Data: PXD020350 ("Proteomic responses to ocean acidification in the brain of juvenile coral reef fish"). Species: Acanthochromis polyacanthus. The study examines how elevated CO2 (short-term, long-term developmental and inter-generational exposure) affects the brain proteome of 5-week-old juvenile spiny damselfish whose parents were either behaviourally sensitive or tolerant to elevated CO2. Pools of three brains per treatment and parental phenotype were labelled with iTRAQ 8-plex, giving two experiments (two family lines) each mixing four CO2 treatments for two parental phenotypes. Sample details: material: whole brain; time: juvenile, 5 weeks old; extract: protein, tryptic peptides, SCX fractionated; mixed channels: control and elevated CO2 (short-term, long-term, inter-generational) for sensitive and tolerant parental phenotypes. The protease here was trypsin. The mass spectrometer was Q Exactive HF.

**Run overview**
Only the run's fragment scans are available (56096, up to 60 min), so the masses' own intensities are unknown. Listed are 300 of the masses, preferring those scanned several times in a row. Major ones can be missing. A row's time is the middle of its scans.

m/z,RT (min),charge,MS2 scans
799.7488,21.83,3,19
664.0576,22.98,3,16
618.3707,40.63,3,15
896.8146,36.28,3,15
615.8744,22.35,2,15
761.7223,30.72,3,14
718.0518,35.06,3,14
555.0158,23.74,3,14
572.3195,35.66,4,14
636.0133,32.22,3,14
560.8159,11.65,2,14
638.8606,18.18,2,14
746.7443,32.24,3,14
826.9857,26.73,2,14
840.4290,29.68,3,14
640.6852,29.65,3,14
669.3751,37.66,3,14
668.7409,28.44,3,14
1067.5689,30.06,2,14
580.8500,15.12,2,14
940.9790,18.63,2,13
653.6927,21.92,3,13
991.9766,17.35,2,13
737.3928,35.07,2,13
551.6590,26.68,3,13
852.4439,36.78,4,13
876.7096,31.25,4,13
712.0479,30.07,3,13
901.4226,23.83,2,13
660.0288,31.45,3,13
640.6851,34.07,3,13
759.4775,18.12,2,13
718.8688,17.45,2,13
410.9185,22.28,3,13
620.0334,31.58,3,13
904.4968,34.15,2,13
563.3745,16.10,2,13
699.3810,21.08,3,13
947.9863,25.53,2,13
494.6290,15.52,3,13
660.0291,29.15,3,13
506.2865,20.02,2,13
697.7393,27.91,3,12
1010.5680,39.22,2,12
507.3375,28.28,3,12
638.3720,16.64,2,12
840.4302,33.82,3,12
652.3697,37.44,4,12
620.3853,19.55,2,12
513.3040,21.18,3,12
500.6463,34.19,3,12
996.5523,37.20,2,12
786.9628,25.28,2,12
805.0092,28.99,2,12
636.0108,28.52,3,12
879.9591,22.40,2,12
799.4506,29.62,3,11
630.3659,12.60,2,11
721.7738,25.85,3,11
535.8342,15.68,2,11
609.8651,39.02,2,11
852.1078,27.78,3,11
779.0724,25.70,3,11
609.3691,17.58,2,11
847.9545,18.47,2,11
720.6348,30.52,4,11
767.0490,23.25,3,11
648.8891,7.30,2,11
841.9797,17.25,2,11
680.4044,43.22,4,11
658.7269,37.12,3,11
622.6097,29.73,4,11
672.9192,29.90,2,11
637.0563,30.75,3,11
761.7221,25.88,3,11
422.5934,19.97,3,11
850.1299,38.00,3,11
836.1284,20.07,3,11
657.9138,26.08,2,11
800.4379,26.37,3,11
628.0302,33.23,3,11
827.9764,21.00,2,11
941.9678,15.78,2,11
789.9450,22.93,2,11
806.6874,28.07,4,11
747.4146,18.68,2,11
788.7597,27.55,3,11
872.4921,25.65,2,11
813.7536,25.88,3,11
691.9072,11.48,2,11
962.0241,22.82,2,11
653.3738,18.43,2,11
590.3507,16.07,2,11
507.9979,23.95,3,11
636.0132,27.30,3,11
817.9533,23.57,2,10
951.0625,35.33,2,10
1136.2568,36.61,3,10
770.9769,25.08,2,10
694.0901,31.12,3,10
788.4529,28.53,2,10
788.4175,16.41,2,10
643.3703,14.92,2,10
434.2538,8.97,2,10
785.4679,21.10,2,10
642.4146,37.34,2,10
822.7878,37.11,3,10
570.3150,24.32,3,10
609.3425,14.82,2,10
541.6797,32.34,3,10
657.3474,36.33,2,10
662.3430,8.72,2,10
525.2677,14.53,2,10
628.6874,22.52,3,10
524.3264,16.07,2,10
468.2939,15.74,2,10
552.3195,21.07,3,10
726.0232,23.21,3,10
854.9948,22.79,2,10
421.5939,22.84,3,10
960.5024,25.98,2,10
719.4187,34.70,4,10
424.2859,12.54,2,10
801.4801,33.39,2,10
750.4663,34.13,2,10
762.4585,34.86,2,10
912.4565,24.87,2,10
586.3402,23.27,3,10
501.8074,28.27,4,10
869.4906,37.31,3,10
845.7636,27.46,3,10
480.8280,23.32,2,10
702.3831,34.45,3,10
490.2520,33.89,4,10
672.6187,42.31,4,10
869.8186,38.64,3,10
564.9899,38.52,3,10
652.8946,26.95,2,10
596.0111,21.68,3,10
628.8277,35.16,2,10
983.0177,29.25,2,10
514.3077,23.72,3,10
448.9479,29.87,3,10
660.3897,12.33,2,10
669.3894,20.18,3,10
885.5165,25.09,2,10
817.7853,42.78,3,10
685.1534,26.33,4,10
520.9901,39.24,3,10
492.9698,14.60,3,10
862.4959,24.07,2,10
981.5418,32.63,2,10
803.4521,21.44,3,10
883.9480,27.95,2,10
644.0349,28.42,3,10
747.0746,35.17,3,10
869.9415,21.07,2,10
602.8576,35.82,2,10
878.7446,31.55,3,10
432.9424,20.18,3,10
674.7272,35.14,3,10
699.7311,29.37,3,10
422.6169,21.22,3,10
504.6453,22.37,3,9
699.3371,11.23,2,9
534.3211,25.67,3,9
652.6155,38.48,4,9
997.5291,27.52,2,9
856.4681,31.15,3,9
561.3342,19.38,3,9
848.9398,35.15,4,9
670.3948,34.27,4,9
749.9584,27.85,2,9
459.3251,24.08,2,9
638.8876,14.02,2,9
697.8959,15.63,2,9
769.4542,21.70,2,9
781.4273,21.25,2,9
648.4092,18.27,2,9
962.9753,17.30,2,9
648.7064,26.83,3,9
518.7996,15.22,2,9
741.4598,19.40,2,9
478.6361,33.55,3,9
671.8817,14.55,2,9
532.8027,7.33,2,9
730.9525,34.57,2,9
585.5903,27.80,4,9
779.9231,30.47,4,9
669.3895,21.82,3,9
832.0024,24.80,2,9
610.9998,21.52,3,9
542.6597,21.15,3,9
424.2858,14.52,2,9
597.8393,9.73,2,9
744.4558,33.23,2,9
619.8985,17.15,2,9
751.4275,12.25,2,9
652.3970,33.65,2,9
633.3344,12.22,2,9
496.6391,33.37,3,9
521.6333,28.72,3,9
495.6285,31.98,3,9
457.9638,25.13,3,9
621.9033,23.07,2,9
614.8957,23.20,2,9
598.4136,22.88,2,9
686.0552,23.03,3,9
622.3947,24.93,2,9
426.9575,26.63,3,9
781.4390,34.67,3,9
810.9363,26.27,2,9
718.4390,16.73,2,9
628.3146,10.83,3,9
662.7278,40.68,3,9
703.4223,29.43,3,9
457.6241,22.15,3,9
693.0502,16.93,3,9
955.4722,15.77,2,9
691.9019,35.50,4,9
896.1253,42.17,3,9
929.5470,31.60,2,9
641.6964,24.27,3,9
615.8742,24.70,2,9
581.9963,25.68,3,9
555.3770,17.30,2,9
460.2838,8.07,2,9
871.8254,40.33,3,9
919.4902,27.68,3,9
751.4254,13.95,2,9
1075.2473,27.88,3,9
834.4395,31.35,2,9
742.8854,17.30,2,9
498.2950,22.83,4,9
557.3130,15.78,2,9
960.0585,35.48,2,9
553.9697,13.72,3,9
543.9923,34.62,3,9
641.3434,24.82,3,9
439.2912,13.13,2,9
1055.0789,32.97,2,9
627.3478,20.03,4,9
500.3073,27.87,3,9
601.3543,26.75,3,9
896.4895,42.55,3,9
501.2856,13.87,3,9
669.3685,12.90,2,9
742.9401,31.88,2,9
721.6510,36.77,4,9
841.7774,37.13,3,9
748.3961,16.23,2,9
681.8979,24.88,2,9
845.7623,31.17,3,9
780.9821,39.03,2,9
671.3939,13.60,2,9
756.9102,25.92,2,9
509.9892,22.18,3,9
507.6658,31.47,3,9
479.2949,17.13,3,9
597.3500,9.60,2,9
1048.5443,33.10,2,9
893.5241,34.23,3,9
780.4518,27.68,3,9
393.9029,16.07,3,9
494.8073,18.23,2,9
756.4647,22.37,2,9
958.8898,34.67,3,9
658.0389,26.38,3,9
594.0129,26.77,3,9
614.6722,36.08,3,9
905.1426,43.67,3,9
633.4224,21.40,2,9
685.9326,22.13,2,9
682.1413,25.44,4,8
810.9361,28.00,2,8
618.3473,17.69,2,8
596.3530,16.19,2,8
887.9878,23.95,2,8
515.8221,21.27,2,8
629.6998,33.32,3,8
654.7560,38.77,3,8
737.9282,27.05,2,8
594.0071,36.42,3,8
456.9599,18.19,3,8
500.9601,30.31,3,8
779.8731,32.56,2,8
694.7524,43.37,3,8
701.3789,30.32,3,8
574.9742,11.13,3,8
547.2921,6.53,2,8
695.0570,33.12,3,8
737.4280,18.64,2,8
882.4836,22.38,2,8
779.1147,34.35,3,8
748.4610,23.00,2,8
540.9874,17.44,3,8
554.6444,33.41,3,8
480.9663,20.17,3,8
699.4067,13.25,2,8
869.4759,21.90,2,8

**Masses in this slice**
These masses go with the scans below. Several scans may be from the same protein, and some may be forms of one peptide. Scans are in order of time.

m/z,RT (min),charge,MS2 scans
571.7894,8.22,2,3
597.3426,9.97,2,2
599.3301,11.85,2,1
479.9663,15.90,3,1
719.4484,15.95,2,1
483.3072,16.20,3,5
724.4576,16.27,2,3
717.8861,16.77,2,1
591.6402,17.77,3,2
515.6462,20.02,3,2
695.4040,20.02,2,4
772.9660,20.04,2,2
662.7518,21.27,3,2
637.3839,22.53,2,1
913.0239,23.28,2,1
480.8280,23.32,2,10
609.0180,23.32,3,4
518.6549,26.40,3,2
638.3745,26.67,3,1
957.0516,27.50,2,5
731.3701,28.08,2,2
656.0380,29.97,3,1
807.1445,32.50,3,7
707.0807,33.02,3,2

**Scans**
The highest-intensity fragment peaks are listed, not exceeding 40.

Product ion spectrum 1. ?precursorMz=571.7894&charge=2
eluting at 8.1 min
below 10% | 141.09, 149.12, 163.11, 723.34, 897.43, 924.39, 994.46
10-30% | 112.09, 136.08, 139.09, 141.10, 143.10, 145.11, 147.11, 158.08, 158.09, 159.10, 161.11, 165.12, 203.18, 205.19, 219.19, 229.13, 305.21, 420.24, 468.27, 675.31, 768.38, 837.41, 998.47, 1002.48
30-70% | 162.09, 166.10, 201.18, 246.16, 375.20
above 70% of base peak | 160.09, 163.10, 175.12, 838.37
Leading candidate: (+304.21)-YNADEAR (prob. 0.99)
Source protein: Eukaryotic translation initiation factor 4C (A0A3Q1H2Y1)
Peak annotations: imm. R-NH3 (112.09) | imm. Y (136.08) | y1-NH3 (158.09) | y1 (175.12) | y2-NH3 (229.13) | y2 (246.16) | y3 (375.20) | y6 (675.31) | b4 (768.38) | b5 (897.43)

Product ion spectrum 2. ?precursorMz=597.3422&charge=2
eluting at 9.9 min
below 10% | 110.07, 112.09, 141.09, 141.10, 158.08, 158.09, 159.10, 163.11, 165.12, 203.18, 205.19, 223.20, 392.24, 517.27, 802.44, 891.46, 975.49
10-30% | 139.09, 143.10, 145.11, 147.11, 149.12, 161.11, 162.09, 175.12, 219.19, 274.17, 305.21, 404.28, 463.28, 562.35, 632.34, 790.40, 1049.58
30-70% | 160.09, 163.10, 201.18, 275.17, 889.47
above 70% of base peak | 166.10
Leading candidate: (+304.21)-SAVPTSATR (prob. 0.90)
Source protein: Metabotropic glutamate receptor 5 (A0A3Q1EZE8)
Peak annotations: imm. R-NH3 (112.09) | y1-NH3 (158.09) | y1 (175.12) | cleaved tag (305.21) | b1 (392.24) | b2 (463.28) | y5-H2O (517.27) | b3 (562.35) | y6 (632.34) | y8 (802.44)

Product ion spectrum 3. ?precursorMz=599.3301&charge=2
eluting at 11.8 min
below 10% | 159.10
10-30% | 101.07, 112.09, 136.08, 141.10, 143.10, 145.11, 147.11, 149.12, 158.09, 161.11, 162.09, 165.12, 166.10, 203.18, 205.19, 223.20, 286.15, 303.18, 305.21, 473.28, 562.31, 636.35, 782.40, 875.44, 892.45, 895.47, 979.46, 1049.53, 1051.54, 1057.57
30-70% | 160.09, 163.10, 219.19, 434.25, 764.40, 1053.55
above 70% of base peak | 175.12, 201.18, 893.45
Leading candidate: (+304.21)-EQYGIQR (prob. 0.99)
Source protein: Metabotropic glutamate receptor 5 (A0A3Q1EZE8)
Peak annotations: imm. Q (101.07) | imm. R-NH3 (112.09) | imm. Y (136.08) | y1-NH3 (158.09) | y1 (175.12) | y2-NH3 (286.15) | y2 (303.18) | cleaved tag (305.21) | b1 (434.25) | y4 (473.28) | b2 (562.31) | y5 (636.35) | y6 (764.40) | b4 (782.40) | b5 (895.47)

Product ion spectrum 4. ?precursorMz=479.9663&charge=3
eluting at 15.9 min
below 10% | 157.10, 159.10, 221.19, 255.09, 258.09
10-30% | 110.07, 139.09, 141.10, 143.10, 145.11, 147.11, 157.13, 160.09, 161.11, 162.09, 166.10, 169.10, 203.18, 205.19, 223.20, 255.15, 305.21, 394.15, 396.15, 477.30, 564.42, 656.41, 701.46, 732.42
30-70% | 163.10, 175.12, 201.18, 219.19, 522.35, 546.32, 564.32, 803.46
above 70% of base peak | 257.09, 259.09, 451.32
Leading candidate: (+304.21)-TASPAALAK(+304.21) (prob. 0.99)
Source protein: Copine VII (A0A3Q1EWI2)
Peak annotations: cleaved tag (305.21) | y1 (451.32) | b2 (477.30) | y2 (522.35) | b3-H2O (546.32) | b5 (732.42) | b6 (803.46)

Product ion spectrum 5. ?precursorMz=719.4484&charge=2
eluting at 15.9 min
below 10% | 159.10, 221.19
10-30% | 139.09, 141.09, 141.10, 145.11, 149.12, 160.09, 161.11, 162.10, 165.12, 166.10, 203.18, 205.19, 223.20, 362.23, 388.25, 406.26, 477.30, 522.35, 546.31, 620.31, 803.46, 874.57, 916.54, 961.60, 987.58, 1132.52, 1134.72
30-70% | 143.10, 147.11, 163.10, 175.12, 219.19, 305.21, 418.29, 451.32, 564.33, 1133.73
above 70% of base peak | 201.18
Same neutral mass as scan 4, in a different charge state and at about the same time. The peaks in common include scan 4's b2, b6, y1 and y2.
Leading candidate: (+304.21)-TASPAALAK(+304.21) (prob. 0.99)
Source protein: Copine VII (A0A3Q1EWI2)
Peak annotations: cleaved tag (305.21) | b1 (406.26) | y1 (451.32) | b2 (477.30) | y2 (522.35) | b3-H2O (546.31) | b3 (564.33) | b6 (803.46) | y6 (874.57) | b7 (916.54) | y7 (961.60) | b8 (987.58)

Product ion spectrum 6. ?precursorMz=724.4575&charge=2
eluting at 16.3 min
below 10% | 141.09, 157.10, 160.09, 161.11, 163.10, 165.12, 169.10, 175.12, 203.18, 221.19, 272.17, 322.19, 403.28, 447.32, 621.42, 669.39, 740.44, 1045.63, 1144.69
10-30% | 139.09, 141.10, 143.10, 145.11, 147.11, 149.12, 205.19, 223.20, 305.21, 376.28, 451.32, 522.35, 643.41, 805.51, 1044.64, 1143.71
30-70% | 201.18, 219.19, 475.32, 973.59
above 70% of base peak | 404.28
Leading candidate: (+304.21)-VAPAPSVAK(+304.21) (prob. 0.99)
Source protein: 60S ribosomal protein L7a (A0A3Q1GT63)
Peak annotations: internal AP (169.10) | cleaved tag (305.21) | a1 (376.28) | b1 (404.28) | a2 (447.32) | y1 (451.32) | b2 (475.32) | y2 (522.35) | y3 (621.42) | b4 (643.41) | y5 (805.51) | y7 (973.59)

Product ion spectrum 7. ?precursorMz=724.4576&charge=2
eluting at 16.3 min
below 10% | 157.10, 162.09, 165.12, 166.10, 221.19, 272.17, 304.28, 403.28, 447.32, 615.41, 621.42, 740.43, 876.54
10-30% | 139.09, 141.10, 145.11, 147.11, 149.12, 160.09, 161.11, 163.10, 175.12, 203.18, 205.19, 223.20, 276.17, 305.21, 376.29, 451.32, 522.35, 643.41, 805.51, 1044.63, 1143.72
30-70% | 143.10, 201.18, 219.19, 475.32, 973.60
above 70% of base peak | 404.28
Same precursor as scan 6 and at about the same time. Shared peaks include scan 6's b1, b2, b4, y1, y2, y3, y5 and y7.
Leading candidate: (+304.21)-VAPAPSVAK(+304.21) (prob. 0.99)
Source protein: 60S ribosomal protein L7a (A0A3Q1GT63)
Peak annotations: cleaved tag (305.21) | a1 (376.29) | b1 (404.28) | a2 (447.32) | y1 (451.32) | b2 (475.32) | y2 (522.35) | a4 (615.41) | y3 (621.42) | b4 (643.41) | y5 (805.51) | y6 (876.54) | y7 (973.60) | y8 (1044.63)

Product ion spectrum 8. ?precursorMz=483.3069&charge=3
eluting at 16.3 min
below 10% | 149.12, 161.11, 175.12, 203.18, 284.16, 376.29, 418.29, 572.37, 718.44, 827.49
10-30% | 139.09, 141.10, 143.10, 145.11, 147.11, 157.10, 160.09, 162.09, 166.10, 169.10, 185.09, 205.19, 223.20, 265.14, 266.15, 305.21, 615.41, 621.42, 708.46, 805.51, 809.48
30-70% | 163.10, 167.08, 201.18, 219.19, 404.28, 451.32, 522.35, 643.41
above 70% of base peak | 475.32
Same neutral mass as scan 6, at another charge and at about the same time. Recurring here: scan 6's b1, b2, b4, y1, y2, y3 and y5.
Leading candidate: (+304.21)-VAPAPSVAK(+304.21) (prob. 0.99)
Source protein: 60S ribosomal protein L7a (A0A3Q1GT63)
Peak annotations: internal AP-CO (141.10) | internal PS-CO (157.10) | internal PS-H2O (167.08) | internal AP (169.10) | internal PS (185.09) | internal PAP (266.15) | internal PSV (284.16) | cleaved tag (305.21) | a1 (376.29) | b1 (404.28) | y1 (451.32) | b2 (475.32) | y2 (522.35) | b3 (572.37) | a4 (615.41) | y3 (621.42) | b4 (643.41) | y4 (708.46) | y5 (805.51) | b6-H2O (809.48) | b6 (827.49)

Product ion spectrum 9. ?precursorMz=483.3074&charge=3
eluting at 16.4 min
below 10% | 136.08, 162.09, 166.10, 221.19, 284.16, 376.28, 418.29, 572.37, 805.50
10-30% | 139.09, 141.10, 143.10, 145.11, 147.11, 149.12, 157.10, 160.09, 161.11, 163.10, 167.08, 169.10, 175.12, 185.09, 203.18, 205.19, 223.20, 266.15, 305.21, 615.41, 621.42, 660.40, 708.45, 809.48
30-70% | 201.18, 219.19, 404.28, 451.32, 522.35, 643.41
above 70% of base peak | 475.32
The same neutral mass as scan 6, in a different charge state and at about the same time. The peaks in common include that scan's b1, b2, b4, y1, y2, y3 and y5.
Leading candidate: (+304.21)-VAPAPSVAK(+304.21) (prob. 0.99)
Source protein: 60S ribosomal protein L7a (A0A3Q1GT63)
Peak annotations: internal AP-CO (141.10) | internal PS-CO (157.10) | internal PS-H2O (167.08) | internal AP (169.10) | internal PS (185.09) | internal PAP (266.15) | internal PSV (284.16) | cleaved tag (305.21) | a1 (376.28) | b1 (404.28) | y1 (451.32) | b2 (475.32) | y2 (522.35) | b3 (572.37) | a4 (615.41) | y3 (621.42) | b4 (643.41) | y4 (708.45) | y5 (805.50) | b6-H2O (809.48)

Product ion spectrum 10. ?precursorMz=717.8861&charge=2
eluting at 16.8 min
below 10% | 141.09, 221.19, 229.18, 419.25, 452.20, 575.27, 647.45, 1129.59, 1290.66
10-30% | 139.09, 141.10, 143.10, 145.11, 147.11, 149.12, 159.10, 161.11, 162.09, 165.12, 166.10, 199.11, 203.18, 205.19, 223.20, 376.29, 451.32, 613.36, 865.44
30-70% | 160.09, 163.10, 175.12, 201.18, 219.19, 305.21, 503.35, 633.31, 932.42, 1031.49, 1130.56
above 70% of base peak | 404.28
Leading candidate: (+304.21)-VVPSDMQQAR (prob. 0.90)
Source protein: a variant or close relative of Metabotropic glutamate receptor 5 (A0A3Q1EZE8)
Peak annotations: y1 (175.12) | cleaved tag (305.21) | a1 (376.29) | b1 (404.28) | b2 (503.35) | y5 (633.31) | y8 (932.42) | y9 (1031.49)

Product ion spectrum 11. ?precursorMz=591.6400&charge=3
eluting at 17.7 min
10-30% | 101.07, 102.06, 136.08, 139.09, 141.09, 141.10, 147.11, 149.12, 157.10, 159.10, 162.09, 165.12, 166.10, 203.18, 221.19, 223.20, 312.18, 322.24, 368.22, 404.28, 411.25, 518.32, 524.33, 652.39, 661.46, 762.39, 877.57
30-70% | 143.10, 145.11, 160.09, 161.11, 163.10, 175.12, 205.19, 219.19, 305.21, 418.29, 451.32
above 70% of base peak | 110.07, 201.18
Leading candidate: (+304.21)-INDDETEQLVHR (prob. 0.99)
Source protein: Copine VII (A0A3Q1EWI2)
Peak annotations: imm. Q (101.07) | imm. E (102.06) | imm. H (110.07) | y1 (175.12) | cleaved tag (305.21) | y2 (312.18) | y3 (411.25) | b1 (418.29) | y4 (524.33) | y5 (652.39) | b4 (762.39)

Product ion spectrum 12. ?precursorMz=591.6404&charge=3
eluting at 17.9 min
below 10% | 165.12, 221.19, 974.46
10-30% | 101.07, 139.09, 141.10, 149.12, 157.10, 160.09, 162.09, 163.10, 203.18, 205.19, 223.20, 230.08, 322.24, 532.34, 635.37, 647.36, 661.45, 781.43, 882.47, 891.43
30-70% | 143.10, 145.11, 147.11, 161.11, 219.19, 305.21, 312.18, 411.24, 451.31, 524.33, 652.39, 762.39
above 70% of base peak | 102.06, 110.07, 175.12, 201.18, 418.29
The same precursor as scan 11 and at about the same time. Shared peaks include that scan's b1, b4, y1, y2, y3, y4 and y5.
Leading candidate: (+304.21)-INDDETEQLVHR (prob. 0.99)
Source protein: Copine VII (A0A3Q1EWI2)
Peak annotations: imm. Q (101.07) | imm. E (102.06) | imm. H (110.07) | y1 (175.12) | internal ND (230.08) | cleaved tag (305.21) | y2 (312.18) | y3 (411.24) | b1 (418.29) | y4 (524.33) | b2 (532.34) | y5-NH3 (635.37) | b3 (647.36) | y5 (652.39) | b4 (762.39) | y6 (781.43) | y7 (882.47) | b5 (891.43) | b6-H2O (974.46)

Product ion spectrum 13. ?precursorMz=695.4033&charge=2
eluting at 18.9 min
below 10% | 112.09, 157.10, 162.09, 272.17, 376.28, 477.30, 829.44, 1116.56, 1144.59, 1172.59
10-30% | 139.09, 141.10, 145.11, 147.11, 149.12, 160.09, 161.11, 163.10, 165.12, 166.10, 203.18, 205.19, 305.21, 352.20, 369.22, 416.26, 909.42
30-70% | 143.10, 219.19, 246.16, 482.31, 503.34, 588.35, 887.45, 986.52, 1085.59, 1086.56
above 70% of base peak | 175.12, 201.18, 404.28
Leading candidate: (+304.21)-VVPSDTLQAR (prob. 0.99)
Source protein: Metabotropic glutamate receptor 5 (A0A3Q1EZE8)
Peak annotations: imm. R-NH3 (112.09) | y1 (175.12) | y2 (246.16) | cleaved tag (305.21) | y6²⁺ (352.20) | a1 (376.28) | b1 (404.28) | b2 (503.34) | y5 (588.35) | y8 (887.45) | y9 (986.52)

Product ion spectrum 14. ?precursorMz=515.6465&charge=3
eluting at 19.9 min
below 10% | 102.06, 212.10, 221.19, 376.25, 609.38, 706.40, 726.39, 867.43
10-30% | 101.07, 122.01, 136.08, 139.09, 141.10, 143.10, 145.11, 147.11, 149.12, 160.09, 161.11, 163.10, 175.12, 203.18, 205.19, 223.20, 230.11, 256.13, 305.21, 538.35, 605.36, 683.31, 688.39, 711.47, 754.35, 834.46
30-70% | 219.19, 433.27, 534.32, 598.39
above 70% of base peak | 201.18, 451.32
Leading candidate: (+304.21)-QTATQLFK(+304.21) (prob. 0.99)
Source protein: 60S ribosomal protein L7a (A0A3Q1GT63)
Peak annotations: imm. Q (101.07) | cleaved tag (305.21) | b1 (433.27) | y1 (451.32) | b2 (534.32) | y2 (598.39) | b3 (605.36) | b4-H2O (688.39) | b4 (706.40) | y3 (711.47) | b5 (834.46)

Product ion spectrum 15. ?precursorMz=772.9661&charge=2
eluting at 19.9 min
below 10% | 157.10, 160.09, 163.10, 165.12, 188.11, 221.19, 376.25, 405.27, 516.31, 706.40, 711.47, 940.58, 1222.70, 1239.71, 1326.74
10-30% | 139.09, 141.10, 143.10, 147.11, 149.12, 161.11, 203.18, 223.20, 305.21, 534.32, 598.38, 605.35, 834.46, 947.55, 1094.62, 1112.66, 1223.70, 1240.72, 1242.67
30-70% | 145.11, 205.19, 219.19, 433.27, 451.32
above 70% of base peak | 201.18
The same neutral mass as scan 14, in a different charge state and at about the same time. Shared peaks include scan 14's b1, b2, b3, b4, b5, y1, y2 and y3.
Leading candidate: (+304.21)-QTATQLFK(+304.21) (prob. 0.99)
Source protein: 60S ribosomal protein L7a (A0A3Q1GT63)
Peak annotations: cleaved tag (305.21) | a1 (405.27) | b1 (433.27) | y1 (451.32) | b2-H2O (516.31) | b2 (534.32) | y2 (598.38) | b3 (605.35) | b4 (706.40) | y3 (711.47) | b5 (834.46) | y5 (940.58) | b6 (947.55) | b7 (1094.62) | y7 (1112.66)

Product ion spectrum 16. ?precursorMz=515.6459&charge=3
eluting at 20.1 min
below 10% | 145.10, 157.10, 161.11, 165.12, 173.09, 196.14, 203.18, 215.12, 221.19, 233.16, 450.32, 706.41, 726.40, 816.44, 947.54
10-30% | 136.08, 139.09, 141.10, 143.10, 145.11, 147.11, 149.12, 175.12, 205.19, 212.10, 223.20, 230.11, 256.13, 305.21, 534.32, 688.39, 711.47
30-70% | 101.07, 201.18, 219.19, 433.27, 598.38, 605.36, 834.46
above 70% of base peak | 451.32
The same neutral mass as scan 15, in a different charge state and at about the same time. Shared peaks include scan 15's b2, b3, b4, b5, b6, y1, y2 and y3.
Leading candidate: (+304.21)-QTATQLFK(+304.21) (prob. 0.99)
Source protein: 60S ribosomal protein L7a (A0A3Q1GT63)
Peak annotations: imm. Q (101.07) | internal TA-CO (145.10) | internal TA (173.09) | internal TQ-H2O (212.10) | internal TQ (230.11) | cleaved tag (305.21) | b1 (433.27) | y1 (451.32) | b2 (534.32) | y2 (598.38) | b3 (605.36) | b4-H2O (688.39) | b4 (706.41) | y3 (711.47) | b5-H2O (816.44) | b5 (834.46) | b6 (947.54)

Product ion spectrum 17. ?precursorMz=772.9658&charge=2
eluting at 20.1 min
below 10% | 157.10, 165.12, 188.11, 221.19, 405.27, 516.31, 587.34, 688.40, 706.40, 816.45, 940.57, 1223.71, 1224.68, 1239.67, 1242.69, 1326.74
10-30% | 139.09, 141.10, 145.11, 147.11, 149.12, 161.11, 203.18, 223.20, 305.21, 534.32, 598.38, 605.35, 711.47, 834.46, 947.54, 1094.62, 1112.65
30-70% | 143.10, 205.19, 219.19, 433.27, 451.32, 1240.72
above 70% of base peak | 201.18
The same precursor as scan 15 and at about the same time. Recurring here: that scan's b5, b6, b7, y1, y2, y3, y5 and y7.
Leading candidate: (+304.21)-QTATQLFK(+304.21) (prob. 0.99)
Source protein: 60S ribosomal protein L7a (A0A3Q1GT63)
Peak annotations: cleaved tag (305.21) | a1 (405.27) | b1 (433.27) | y1 (451.32) | b2-H2O (516.31) | b2 (534.32) | b3-H2O (587.34) | y2 (598.38) | b3 (605.35) | b4-H2O (688.40) | b4 (706.40) | y3 (711.47) | b5-H2O (816.45) | b5 (834.46) | y5 (940.57) | b6 (947.54) | b7 (1094.62) | y7 (1112.65)

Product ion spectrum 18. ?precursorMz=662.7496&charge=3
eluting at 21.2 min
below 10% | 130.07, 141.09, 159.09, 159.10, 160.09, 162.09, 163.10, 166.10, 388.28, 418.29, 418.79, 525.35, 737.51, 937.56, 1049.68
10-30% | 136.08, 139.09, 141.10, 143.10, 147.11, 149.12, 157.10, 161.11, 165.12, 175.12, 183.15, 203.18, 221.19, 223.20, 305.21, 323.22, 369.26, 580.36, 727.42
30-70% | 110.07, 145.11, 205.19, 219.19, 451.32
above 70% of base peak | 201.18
Leading candidate: (+304.21)-K(+304.21)VVNPLFEK(+304.21) (prob. 0.90)
Source protein: 60S ribosomal protein L7a (A0A3Q1GT63)
Peak annotations: cleaved tag (305.21) | b1²⁺ (369.26) | b2²⁺ (418.79) | y1 (451.32) | b4²⁺ (525.35) | y2 (580.36) | y3 (727.42) | b1 (737.51) | y5 (937.56) | b4 (1049.68)

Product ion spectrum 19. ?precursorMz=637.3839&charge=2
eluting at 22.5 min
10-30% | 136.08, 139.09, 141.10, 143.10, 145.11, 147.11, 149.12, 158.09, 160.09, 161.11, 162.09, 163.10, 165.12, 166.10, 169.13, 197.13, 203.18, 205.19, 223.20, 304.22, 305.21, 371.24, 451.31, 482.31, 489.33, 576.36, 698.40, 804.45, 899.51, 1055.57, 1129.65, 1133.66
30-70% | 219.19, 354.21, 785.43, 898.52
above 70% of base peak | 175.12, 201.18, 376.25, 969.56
Leading candidate: (+304.21)-AISPMVPVR (prob. 0.99)
Source protein: Copine VII (A0A3Q1EWI2)
Peak annotations: y1-NH3 (158.09) | y1 (175.12) | cleaved tag (305.21) | y3-NH3 (354.21) | y3 (371.24) | b1 (376.25) | b2 (489.33) | b3 (576.36) | y6 (698.40) | y7 (785.43) | b5 (804.45) | y8 (898.52)

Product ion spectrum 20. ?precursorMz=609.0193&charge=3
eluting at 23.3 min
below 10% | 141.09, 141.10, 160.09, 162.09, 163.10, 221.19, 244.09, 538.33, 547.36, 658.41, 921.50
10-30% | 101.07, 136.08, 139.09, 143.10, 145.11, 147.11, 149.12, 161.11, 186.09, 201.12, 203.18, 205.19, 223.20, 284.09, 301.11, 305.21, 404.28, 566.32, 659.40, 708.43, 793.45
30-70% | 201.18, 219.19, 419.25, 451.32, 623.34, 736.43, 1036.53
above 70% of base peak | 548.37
Leading candidate: (+304.21)-NFGIGQDIQPK(+304.21) (prob. 0.99)
Source protein: 60S ribosomal protein L7a (A0A3Q1GT63)
Peak annotations: imm. Q (101.07) | internal GQ (186.09) | internal QD (244.09) | internal GQD (301.11) | cleaved tag (305.21) | b1 (419.25) | y1 (451.32) | a2 (538.33) | y2 (548.37) | b2 (566.32) | b3 (623.34) | y3-H2O (658.41) | y3-NH3 (659.40) | a4 (708.43) | b4 (736.43) | b5 (793.45) | b6 (921.50) | b7 (1036.53)

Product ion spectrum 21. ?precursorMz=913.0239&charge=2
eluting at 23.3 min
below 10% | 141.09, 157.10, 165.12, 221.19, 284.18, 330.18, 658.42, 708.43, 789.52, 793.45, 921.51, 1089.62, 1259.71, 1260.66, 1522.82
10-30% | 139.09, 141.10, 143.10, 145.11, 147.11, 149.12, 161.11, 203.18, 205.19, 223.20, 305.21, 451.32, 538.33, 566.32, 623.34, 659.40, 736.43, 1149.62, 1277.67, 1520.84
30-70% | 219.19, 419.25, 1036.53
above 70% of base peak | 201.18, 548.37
The same neutral mass as scan 20, in a different charge state and at about the same time. Shared peaks include scan 20's b2, b3, b4, b5, b6, b7, y1 and y2.
Leading candidate: (+304.21)-NFGIGQDIQPK(+304.21) (prob. 0.99)
Source protein: 60S ribosomal protein L7a (A0A3Q1GT63)
Peak annotations: cleaved tag (305.21) | b1 (419.25) | y1 (451.32) | a2 (538.33) | y2 (548.37) | b2 (566.32) | b3 (623.34) | y3-NH3 (659.40) | a4 (708.43) | b4 (736.43) | y4 (789.52) | b5 (793.45) | b6 (921.51) | b7 (1036.53) | y7 (1089.62) | b8 (1149.62) | b9 (1277.67)

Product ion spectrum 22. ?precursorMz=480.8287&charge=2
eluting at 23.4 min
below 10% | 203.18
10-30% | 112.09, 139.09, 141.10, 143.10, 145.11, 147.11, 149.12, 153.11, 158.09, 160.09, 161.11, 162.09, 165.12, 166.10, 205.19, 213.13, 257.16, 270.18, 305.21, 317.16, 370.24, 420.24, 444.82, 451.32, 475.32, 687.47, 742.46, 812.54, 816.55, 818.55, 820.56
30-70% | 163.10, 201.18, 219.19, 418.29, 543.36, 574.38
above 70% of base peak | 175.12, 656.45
Leading candidate: none found

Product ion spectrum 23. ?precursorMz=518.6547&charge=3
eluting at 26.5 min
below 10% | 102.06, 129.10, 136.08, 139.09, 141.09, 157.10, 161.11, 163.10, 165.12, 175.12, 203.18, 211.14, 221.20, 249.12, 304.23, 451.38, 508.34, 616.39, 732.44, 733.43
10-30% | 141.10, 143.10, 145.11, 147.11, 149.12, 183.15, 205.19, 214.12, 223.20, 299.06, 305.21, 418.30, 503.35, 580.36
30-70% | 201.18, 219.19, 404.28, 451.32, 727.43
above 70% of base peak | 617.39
Compared with scan 18, the neutral mass is about 432.28 Da lighter. The peaks in common include scan 18's y1, y2 and y3. Shifted by that mass: that scan's b4 to 617.39 (b3 here).
Leading candidate: (+304.21)-VVNPLFEK(+304.21) (prob. 0.99)
Source protein: 60S ribosomal protein L7a (A0A3Q1GT63)
Peak annotations: imm. E (102.06) | internal PL-CO (183.15) | internal PL (211.14) | internal VN (214.12) | cleaved tag (305.21) | b1 (404.28) | y1 (451.32) | b2 (503.35) | y2 (580.36) | b3 (617.39) | y3 (727.43)

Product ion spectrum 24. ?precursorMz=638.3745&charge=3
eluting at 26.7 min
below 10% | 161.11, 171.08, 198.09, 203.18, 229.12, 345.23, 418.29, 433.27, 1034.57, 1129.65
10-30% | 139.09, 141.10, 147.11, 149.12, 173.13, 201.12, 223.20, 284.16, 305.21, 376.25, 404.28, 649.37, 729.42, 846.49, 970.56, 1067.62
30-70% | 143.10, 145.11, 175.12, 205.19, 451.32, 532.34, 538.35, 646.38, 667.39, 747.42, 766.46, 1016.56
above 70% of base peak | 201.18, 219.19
Leading candidate: (+304.21)-AGVNTVTSLVESK(+304.21) (prob. 0.99)
Source protein: 60S ribosomal protein L7a (A0A3Q1GT63)
Peak annotations: internal TV-CO (173.13) | internal TV (201.12) | internal VE (229.12) | cleaved tag (305.21) | b1 (376.25) | b2 (433.27) | y1 (451.32) | b3 (532.34) | y2 (538.35) | b4 (646.38) | y3-H2O (649.37) | y3 (667.39) | b5-H2O (729.42) | b5 (747.42) | y4 (766.46) | b6 (846.49) | b8-H2O (1016.56) | b8 (1034.57) | y7 (1067.62) | b9-H2O (1129.65)

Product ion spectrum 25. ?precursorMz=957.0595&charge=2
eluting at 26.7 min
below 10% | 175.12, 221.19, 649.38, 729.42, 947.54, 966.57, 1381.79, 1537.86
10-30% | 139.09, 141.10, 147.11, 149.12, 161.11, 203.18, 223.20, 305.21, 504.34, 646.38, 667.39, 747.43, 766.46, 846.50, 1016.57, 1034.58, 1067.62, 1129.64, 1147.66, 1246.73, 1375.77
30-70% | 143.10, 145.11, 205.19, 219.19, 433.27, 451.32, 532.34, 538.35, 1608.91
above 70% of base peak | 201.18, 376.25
The same neutral mass as scan 24, at another charge and at about the same time. The peaks in common include scan 24's b5, b6, b8, y1, y2, y3, y4 and y7.
Leading candidate: (+304.21)-AGVNTVTSLVESK(+304.21) (prob. 0.99)
Source protein: 60S ribosomal protein L7a (A0A3Q1GT63)
Peak annotations: cleaved tag (305.21) | b1 (376.25) | b2 (433.27) | y1 (451.32) | a3 (504.34) | b3 (532.34) | y2 (538.35) | b4 (646.38) | y3-H2O (649.38) | y3 (667.39) | b5-H2O (729.42) | b5 (747.43) | y4 (766.46) | b6 (846.50) | b7 (947.54) | y6 (966.57) | b8-H2O (1016.57) | b8 (1034.58) | y7 (1067.62) | b9-H2O (1129.64) | b9 (1147.66) | b10 (1246.73) | b11 (1375.77) | y10 (1381.79) | y12 (1537.86)

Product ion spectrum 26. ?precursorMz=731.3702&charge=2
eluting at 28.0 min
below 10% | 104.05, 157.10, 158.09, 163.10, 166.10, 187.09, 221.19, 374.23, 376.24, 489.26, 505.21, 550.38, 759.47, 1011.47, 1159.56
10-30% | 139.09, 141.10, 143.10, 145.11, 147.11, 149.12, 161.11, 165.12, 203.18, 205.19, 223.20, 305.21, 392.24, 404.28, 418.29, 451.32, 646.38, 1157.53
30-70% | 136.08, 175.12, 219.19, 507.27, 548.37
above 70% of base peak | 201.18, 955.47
Leading candidate: (+304.21)-SDPFMEIYR (prob. 0.99)
Source protein: Copine VII (A0A3Q1EWI2)
Peak annotations: imm. M (104.05) | imm. Y (136.08) | y1-NH3 (158.09) | y1 (175.12) | cleaved tag (305.21) | b1 (392.24) | b2-H2O (489.26) | internal PFME (505.21) | b2 (507.27) | y7 (955.47) | b6 (1011.47)

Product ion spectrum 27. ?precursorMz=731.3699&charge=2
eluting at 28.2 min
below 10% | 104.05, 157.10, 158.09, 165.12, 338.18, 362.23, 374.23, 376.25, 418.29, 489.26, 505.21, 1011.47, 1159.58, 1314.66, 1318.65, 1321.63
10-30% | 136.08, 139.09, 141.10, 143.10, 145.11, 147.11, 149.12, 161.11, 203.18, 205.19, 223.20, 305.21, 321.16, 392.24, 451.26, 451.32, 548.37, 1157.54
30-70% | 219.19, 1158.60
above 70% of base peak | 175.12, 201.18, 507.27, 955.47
The same precursor as scan 26 and at about the same time. The peaks in common include that scan's b1, b2, b6, y1 and y7.
Leading candidate: (+304.21)-SDPFMEIYR (prob. 0.99)
Source protein: Copine VII (A0A3Q1EWI2)
Peak annotations: imm. M (104.05) | imm. Y (136.08) | y1-NH3 (158.09) | y1 (175.12) | cleaved tag (305.21) | y2-NH3 (321.16) | y2 (338.18) | b1 (392.24) | y3 (451.26) | b2-H2O (489.26) | internal PFME (505.21) | b2 (507.27) | y7 (955.47) | b6 (1011.47)

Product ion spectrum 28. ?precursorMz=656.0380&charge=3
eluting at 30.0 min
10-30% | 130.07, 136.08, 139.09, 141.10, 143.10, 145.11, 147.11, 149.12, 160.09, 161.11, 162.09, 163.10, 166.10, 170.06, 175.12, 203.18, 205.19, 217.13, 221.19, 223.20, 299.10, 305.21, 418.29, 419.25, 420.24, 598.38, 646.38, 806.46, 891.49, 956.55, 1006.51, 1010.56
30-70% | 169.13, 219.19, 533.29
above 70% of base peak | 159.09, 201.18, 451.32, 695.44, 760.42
Leading candidate: (+304.21)-NNLNPVWEPFK(+304.21) (prob. 0.99)
Source protein: Copine VII (A0A3Q1EWI2)
Peak annotations: imm. W (159.09) | cleaved tag (305.21) | b1 (419.25) | y1 (451.32) | b2 (533.29) | y2 (598.38) | b3 (646.38) | y3 (695.44) | b4 (760.42) | y4-H2O (806.46) | b6 (956.55) | y5 (1010.56)

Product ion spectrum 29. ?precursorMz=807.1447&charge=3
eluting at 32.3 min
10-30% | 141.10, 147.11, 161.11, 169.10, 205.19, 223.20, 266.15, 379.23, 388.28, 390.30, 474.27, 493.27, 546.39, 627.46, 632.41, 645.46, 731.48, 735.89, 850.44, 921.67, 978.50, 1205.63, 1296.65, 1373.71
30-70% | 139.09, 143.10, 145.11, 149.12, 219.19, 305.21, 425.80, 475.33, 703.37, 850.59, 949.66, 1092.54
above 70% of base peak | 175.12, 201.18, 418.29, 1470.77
Leading candidate: (+304.21)-LK(+304.21)VPPAINQFTQALDR (prob. 0.99)
Source protein: 60S ribosomal protein L7a (A0A3Q1GT63)
Peak annotations: internal PA-CO (141.10) | internal PA (169.10) | y1 (175.12) | internal PPA (266.15) | cleaved tag (305.21) | internal PPAI (379.23) | a1 (390.30) | b1 (418.29) | b2²⁺ (425.80) | y4 (474.27) | b3²⁺ (475.33) | internal PPAIN (493.27) | y6 (703.37) | y13²⁺ (735.89) | y7 (850.44) | b2 (850.59) | a3 (921.67) | b3 (949.66) | y8 (978.50) | y9 (1092.54) | y10 (1205.63) | y12 (1373.71) | y13 (1470.77)

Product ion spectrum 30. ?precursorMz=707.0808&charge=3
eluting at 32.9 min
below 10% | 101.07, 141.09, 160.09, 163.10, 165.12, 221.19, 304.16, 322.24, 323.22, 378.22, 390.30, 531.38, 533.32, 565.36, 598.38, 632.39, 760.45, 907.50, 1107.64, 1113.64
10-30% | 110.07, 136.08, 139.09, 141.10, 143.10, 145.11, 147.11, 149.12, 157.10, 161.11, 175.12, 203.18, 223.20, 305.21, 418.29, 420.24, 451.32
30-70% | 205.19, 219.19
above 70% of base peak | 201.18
Leading candidate: (+304.21)-DIVQFVPFRDFK(+304.21) (prob. 0.90)
Source protein: Copine VII (A0A3Q1EWI2)
Peak annotations: imm. Q (101.07) | cleaved tag (305.21) | b1 (420.24) | y1 (451.32) | b2 (533.32) | y2 (598.38) | b3 (632.39) | b4 (760.45) | y6 (1113.64)

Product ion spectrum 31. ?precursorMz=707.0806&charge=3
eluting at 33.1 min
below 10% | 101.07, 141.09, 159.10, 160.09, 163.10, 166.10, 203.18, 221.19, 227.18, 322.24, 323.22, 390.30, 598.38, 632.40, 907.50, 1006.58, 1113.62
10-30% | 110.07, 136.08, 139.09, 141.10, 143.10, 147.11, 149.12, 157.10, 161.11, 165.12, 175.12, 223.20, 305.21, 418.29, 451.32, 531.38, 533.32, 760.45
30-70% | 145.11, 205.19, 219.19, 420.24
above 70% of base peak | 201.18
Same precursor as scan 30 and at about the same time. Recurring here: scan 30's b1, b2, b3, b4, y1, y2 and y6.
Leading candidate: (+304.21)-DIVQFVPFRDFK(+304.21) (prob. 0.90)
Source protein: Copine VII (A0A3Q1EWI2)
Peak annotations: imm. Q (101.07) | cleaved tag (305.21) | b1 (420.24) | y1 (451.32) | b2 (533.32) | y2 (598.38) | b3 (632.40) | b4 (760.45) | b5 (907.50) | b6 (1006.58) | y6 (1113.62)

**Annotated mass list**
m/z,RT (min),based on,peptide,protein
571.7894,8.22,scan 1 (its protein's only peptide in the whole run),(+304.21)-YNADEAR,Eukaryotic translation initiation factor 4C (A0A3Q1H2Y1) (rests on one peptide)
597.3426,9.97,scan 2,(+304.21)-SAVPTSATR,Metabotropic glutamate receptor 5 (A0A3Q1EZE8)
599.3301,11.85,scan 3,(+304.21)-EQYGIQR,Metabotropic glutamate receptor 5 (A0A3Q1EZE8)
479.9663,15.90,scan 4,(+304.21)-TASPAALAK(+304.21),Copine VII (A0A3Q1EWI2)
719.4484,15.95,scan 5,(+304.21)-TASPAALAK(+304.21),Copine VII (A0A3Q1EWI2)
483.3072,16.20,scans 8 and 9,(+304.21)-VAPAPSVAK(+304.21),60S ribosomal protein L7a (A0A3Q1GT63)
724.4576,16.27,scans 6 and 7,(+304.21)-VAPAPSVAK(+304.21),60S ribosomal protein L7a (A0A3Q1GT63)
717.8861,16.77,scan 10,(+304.21)-VVPSDMQQAR,a variant or close relative of Metabotropic glutamate receptor 5 (A0A3Q1EZE8)
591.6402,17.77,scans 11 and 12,(+304.21)-INDDETEQLVHR,Copine VII (A0A3Q1EWI2)
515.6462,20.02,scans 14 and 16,(+304.21)-QTATQLFK(+304.21),60S ribosomal protein L7a (A0A3Q1GT63)
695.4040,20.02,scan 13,(+304.21)-VVPSDTLQAR,Metabotropic glutamate receptor 5 (A0A3Q1EZE8)
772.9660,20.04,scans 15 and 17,(+304.21)-QTATQLFK(+304.21),60S ribosomal protein L7a (A0A3Q1GT63)
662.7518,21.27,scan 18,(+304.21)-K(+304.21)VVNPLFEK(+304.21),60S ribosomal protein L7a (A0A3Q1GT63)
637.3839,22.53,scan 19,(+304.21)-AISPMVPVR,Copine VII (A0A3Q1EWI2)
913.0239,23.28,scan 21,(+304.21)-NFGIGQDIQPK(+304.21),60S ribosomal protein L7a (A0A3Q1GT63)
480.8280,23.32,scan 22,unassigned,-
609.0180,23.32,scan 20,(+304.21)-NFGIGQDIQPK(+304.21),60S ribosomal protein L7a (A0A3Q1GT63)
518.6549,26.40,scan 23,(+304.21)-VVNPLFEK(+304.21),60S ribosomal protein L7a (A0A3Q1GT63)
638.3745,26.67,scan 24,(+304.21)-AGVNTVTSLVESK(+304.21),60S ribosomal protein L7a (A0A3Q1GT63)
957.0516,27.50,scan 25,(+304.21)-AGVNTVTSLVESK(+304.21),60S ribosomal protein L7a (A0A3Q1GT63)
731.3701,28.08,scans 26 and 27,(+304.21)-SDPFMEIYR,Copine VII (A0A3Q1EWI2)
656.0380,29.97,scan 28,(+304.21)-NNLNPVWEPFK(+304.21),Copine VII (A0A3Q1EWI2)
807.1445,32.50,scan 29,(+304.21)-LK(+304.21)VPPAINQFTQALDR,60S ribosomal protein L7a (A0A3Q1GT63)
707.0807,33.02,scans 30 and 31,(+304.21)-DIVQFVPFRDFK(+304.21),Copine VII (A0A3Q1EWI2)

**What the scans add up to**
- Scans 2, 3, 10 and 13: 4 peptides of Metabotropic glutamate receptor 5 (A0A3Q1EZE8) or of its close relatives.
- Scans 4, 5, 11, 12, 19, 26, 27, 28, 30 and 31: 6 peptides of Copine VII (A0A3Q1EWI2). These scans cover residues 175-195, 201-211, 501-521 and 539-547 of its 563 residues.
- Scans 6, 7, 8, 9, 14, 15, 16, 17, 18, 20, 21, 23, 24, 25 and 29: 7 peptides of 60S ribosomal protein L7a (A0A3Q1GT63). These scans cover residues 12-20, 26-34, 38-48, 74-97 and 138-150 of its 266 residues.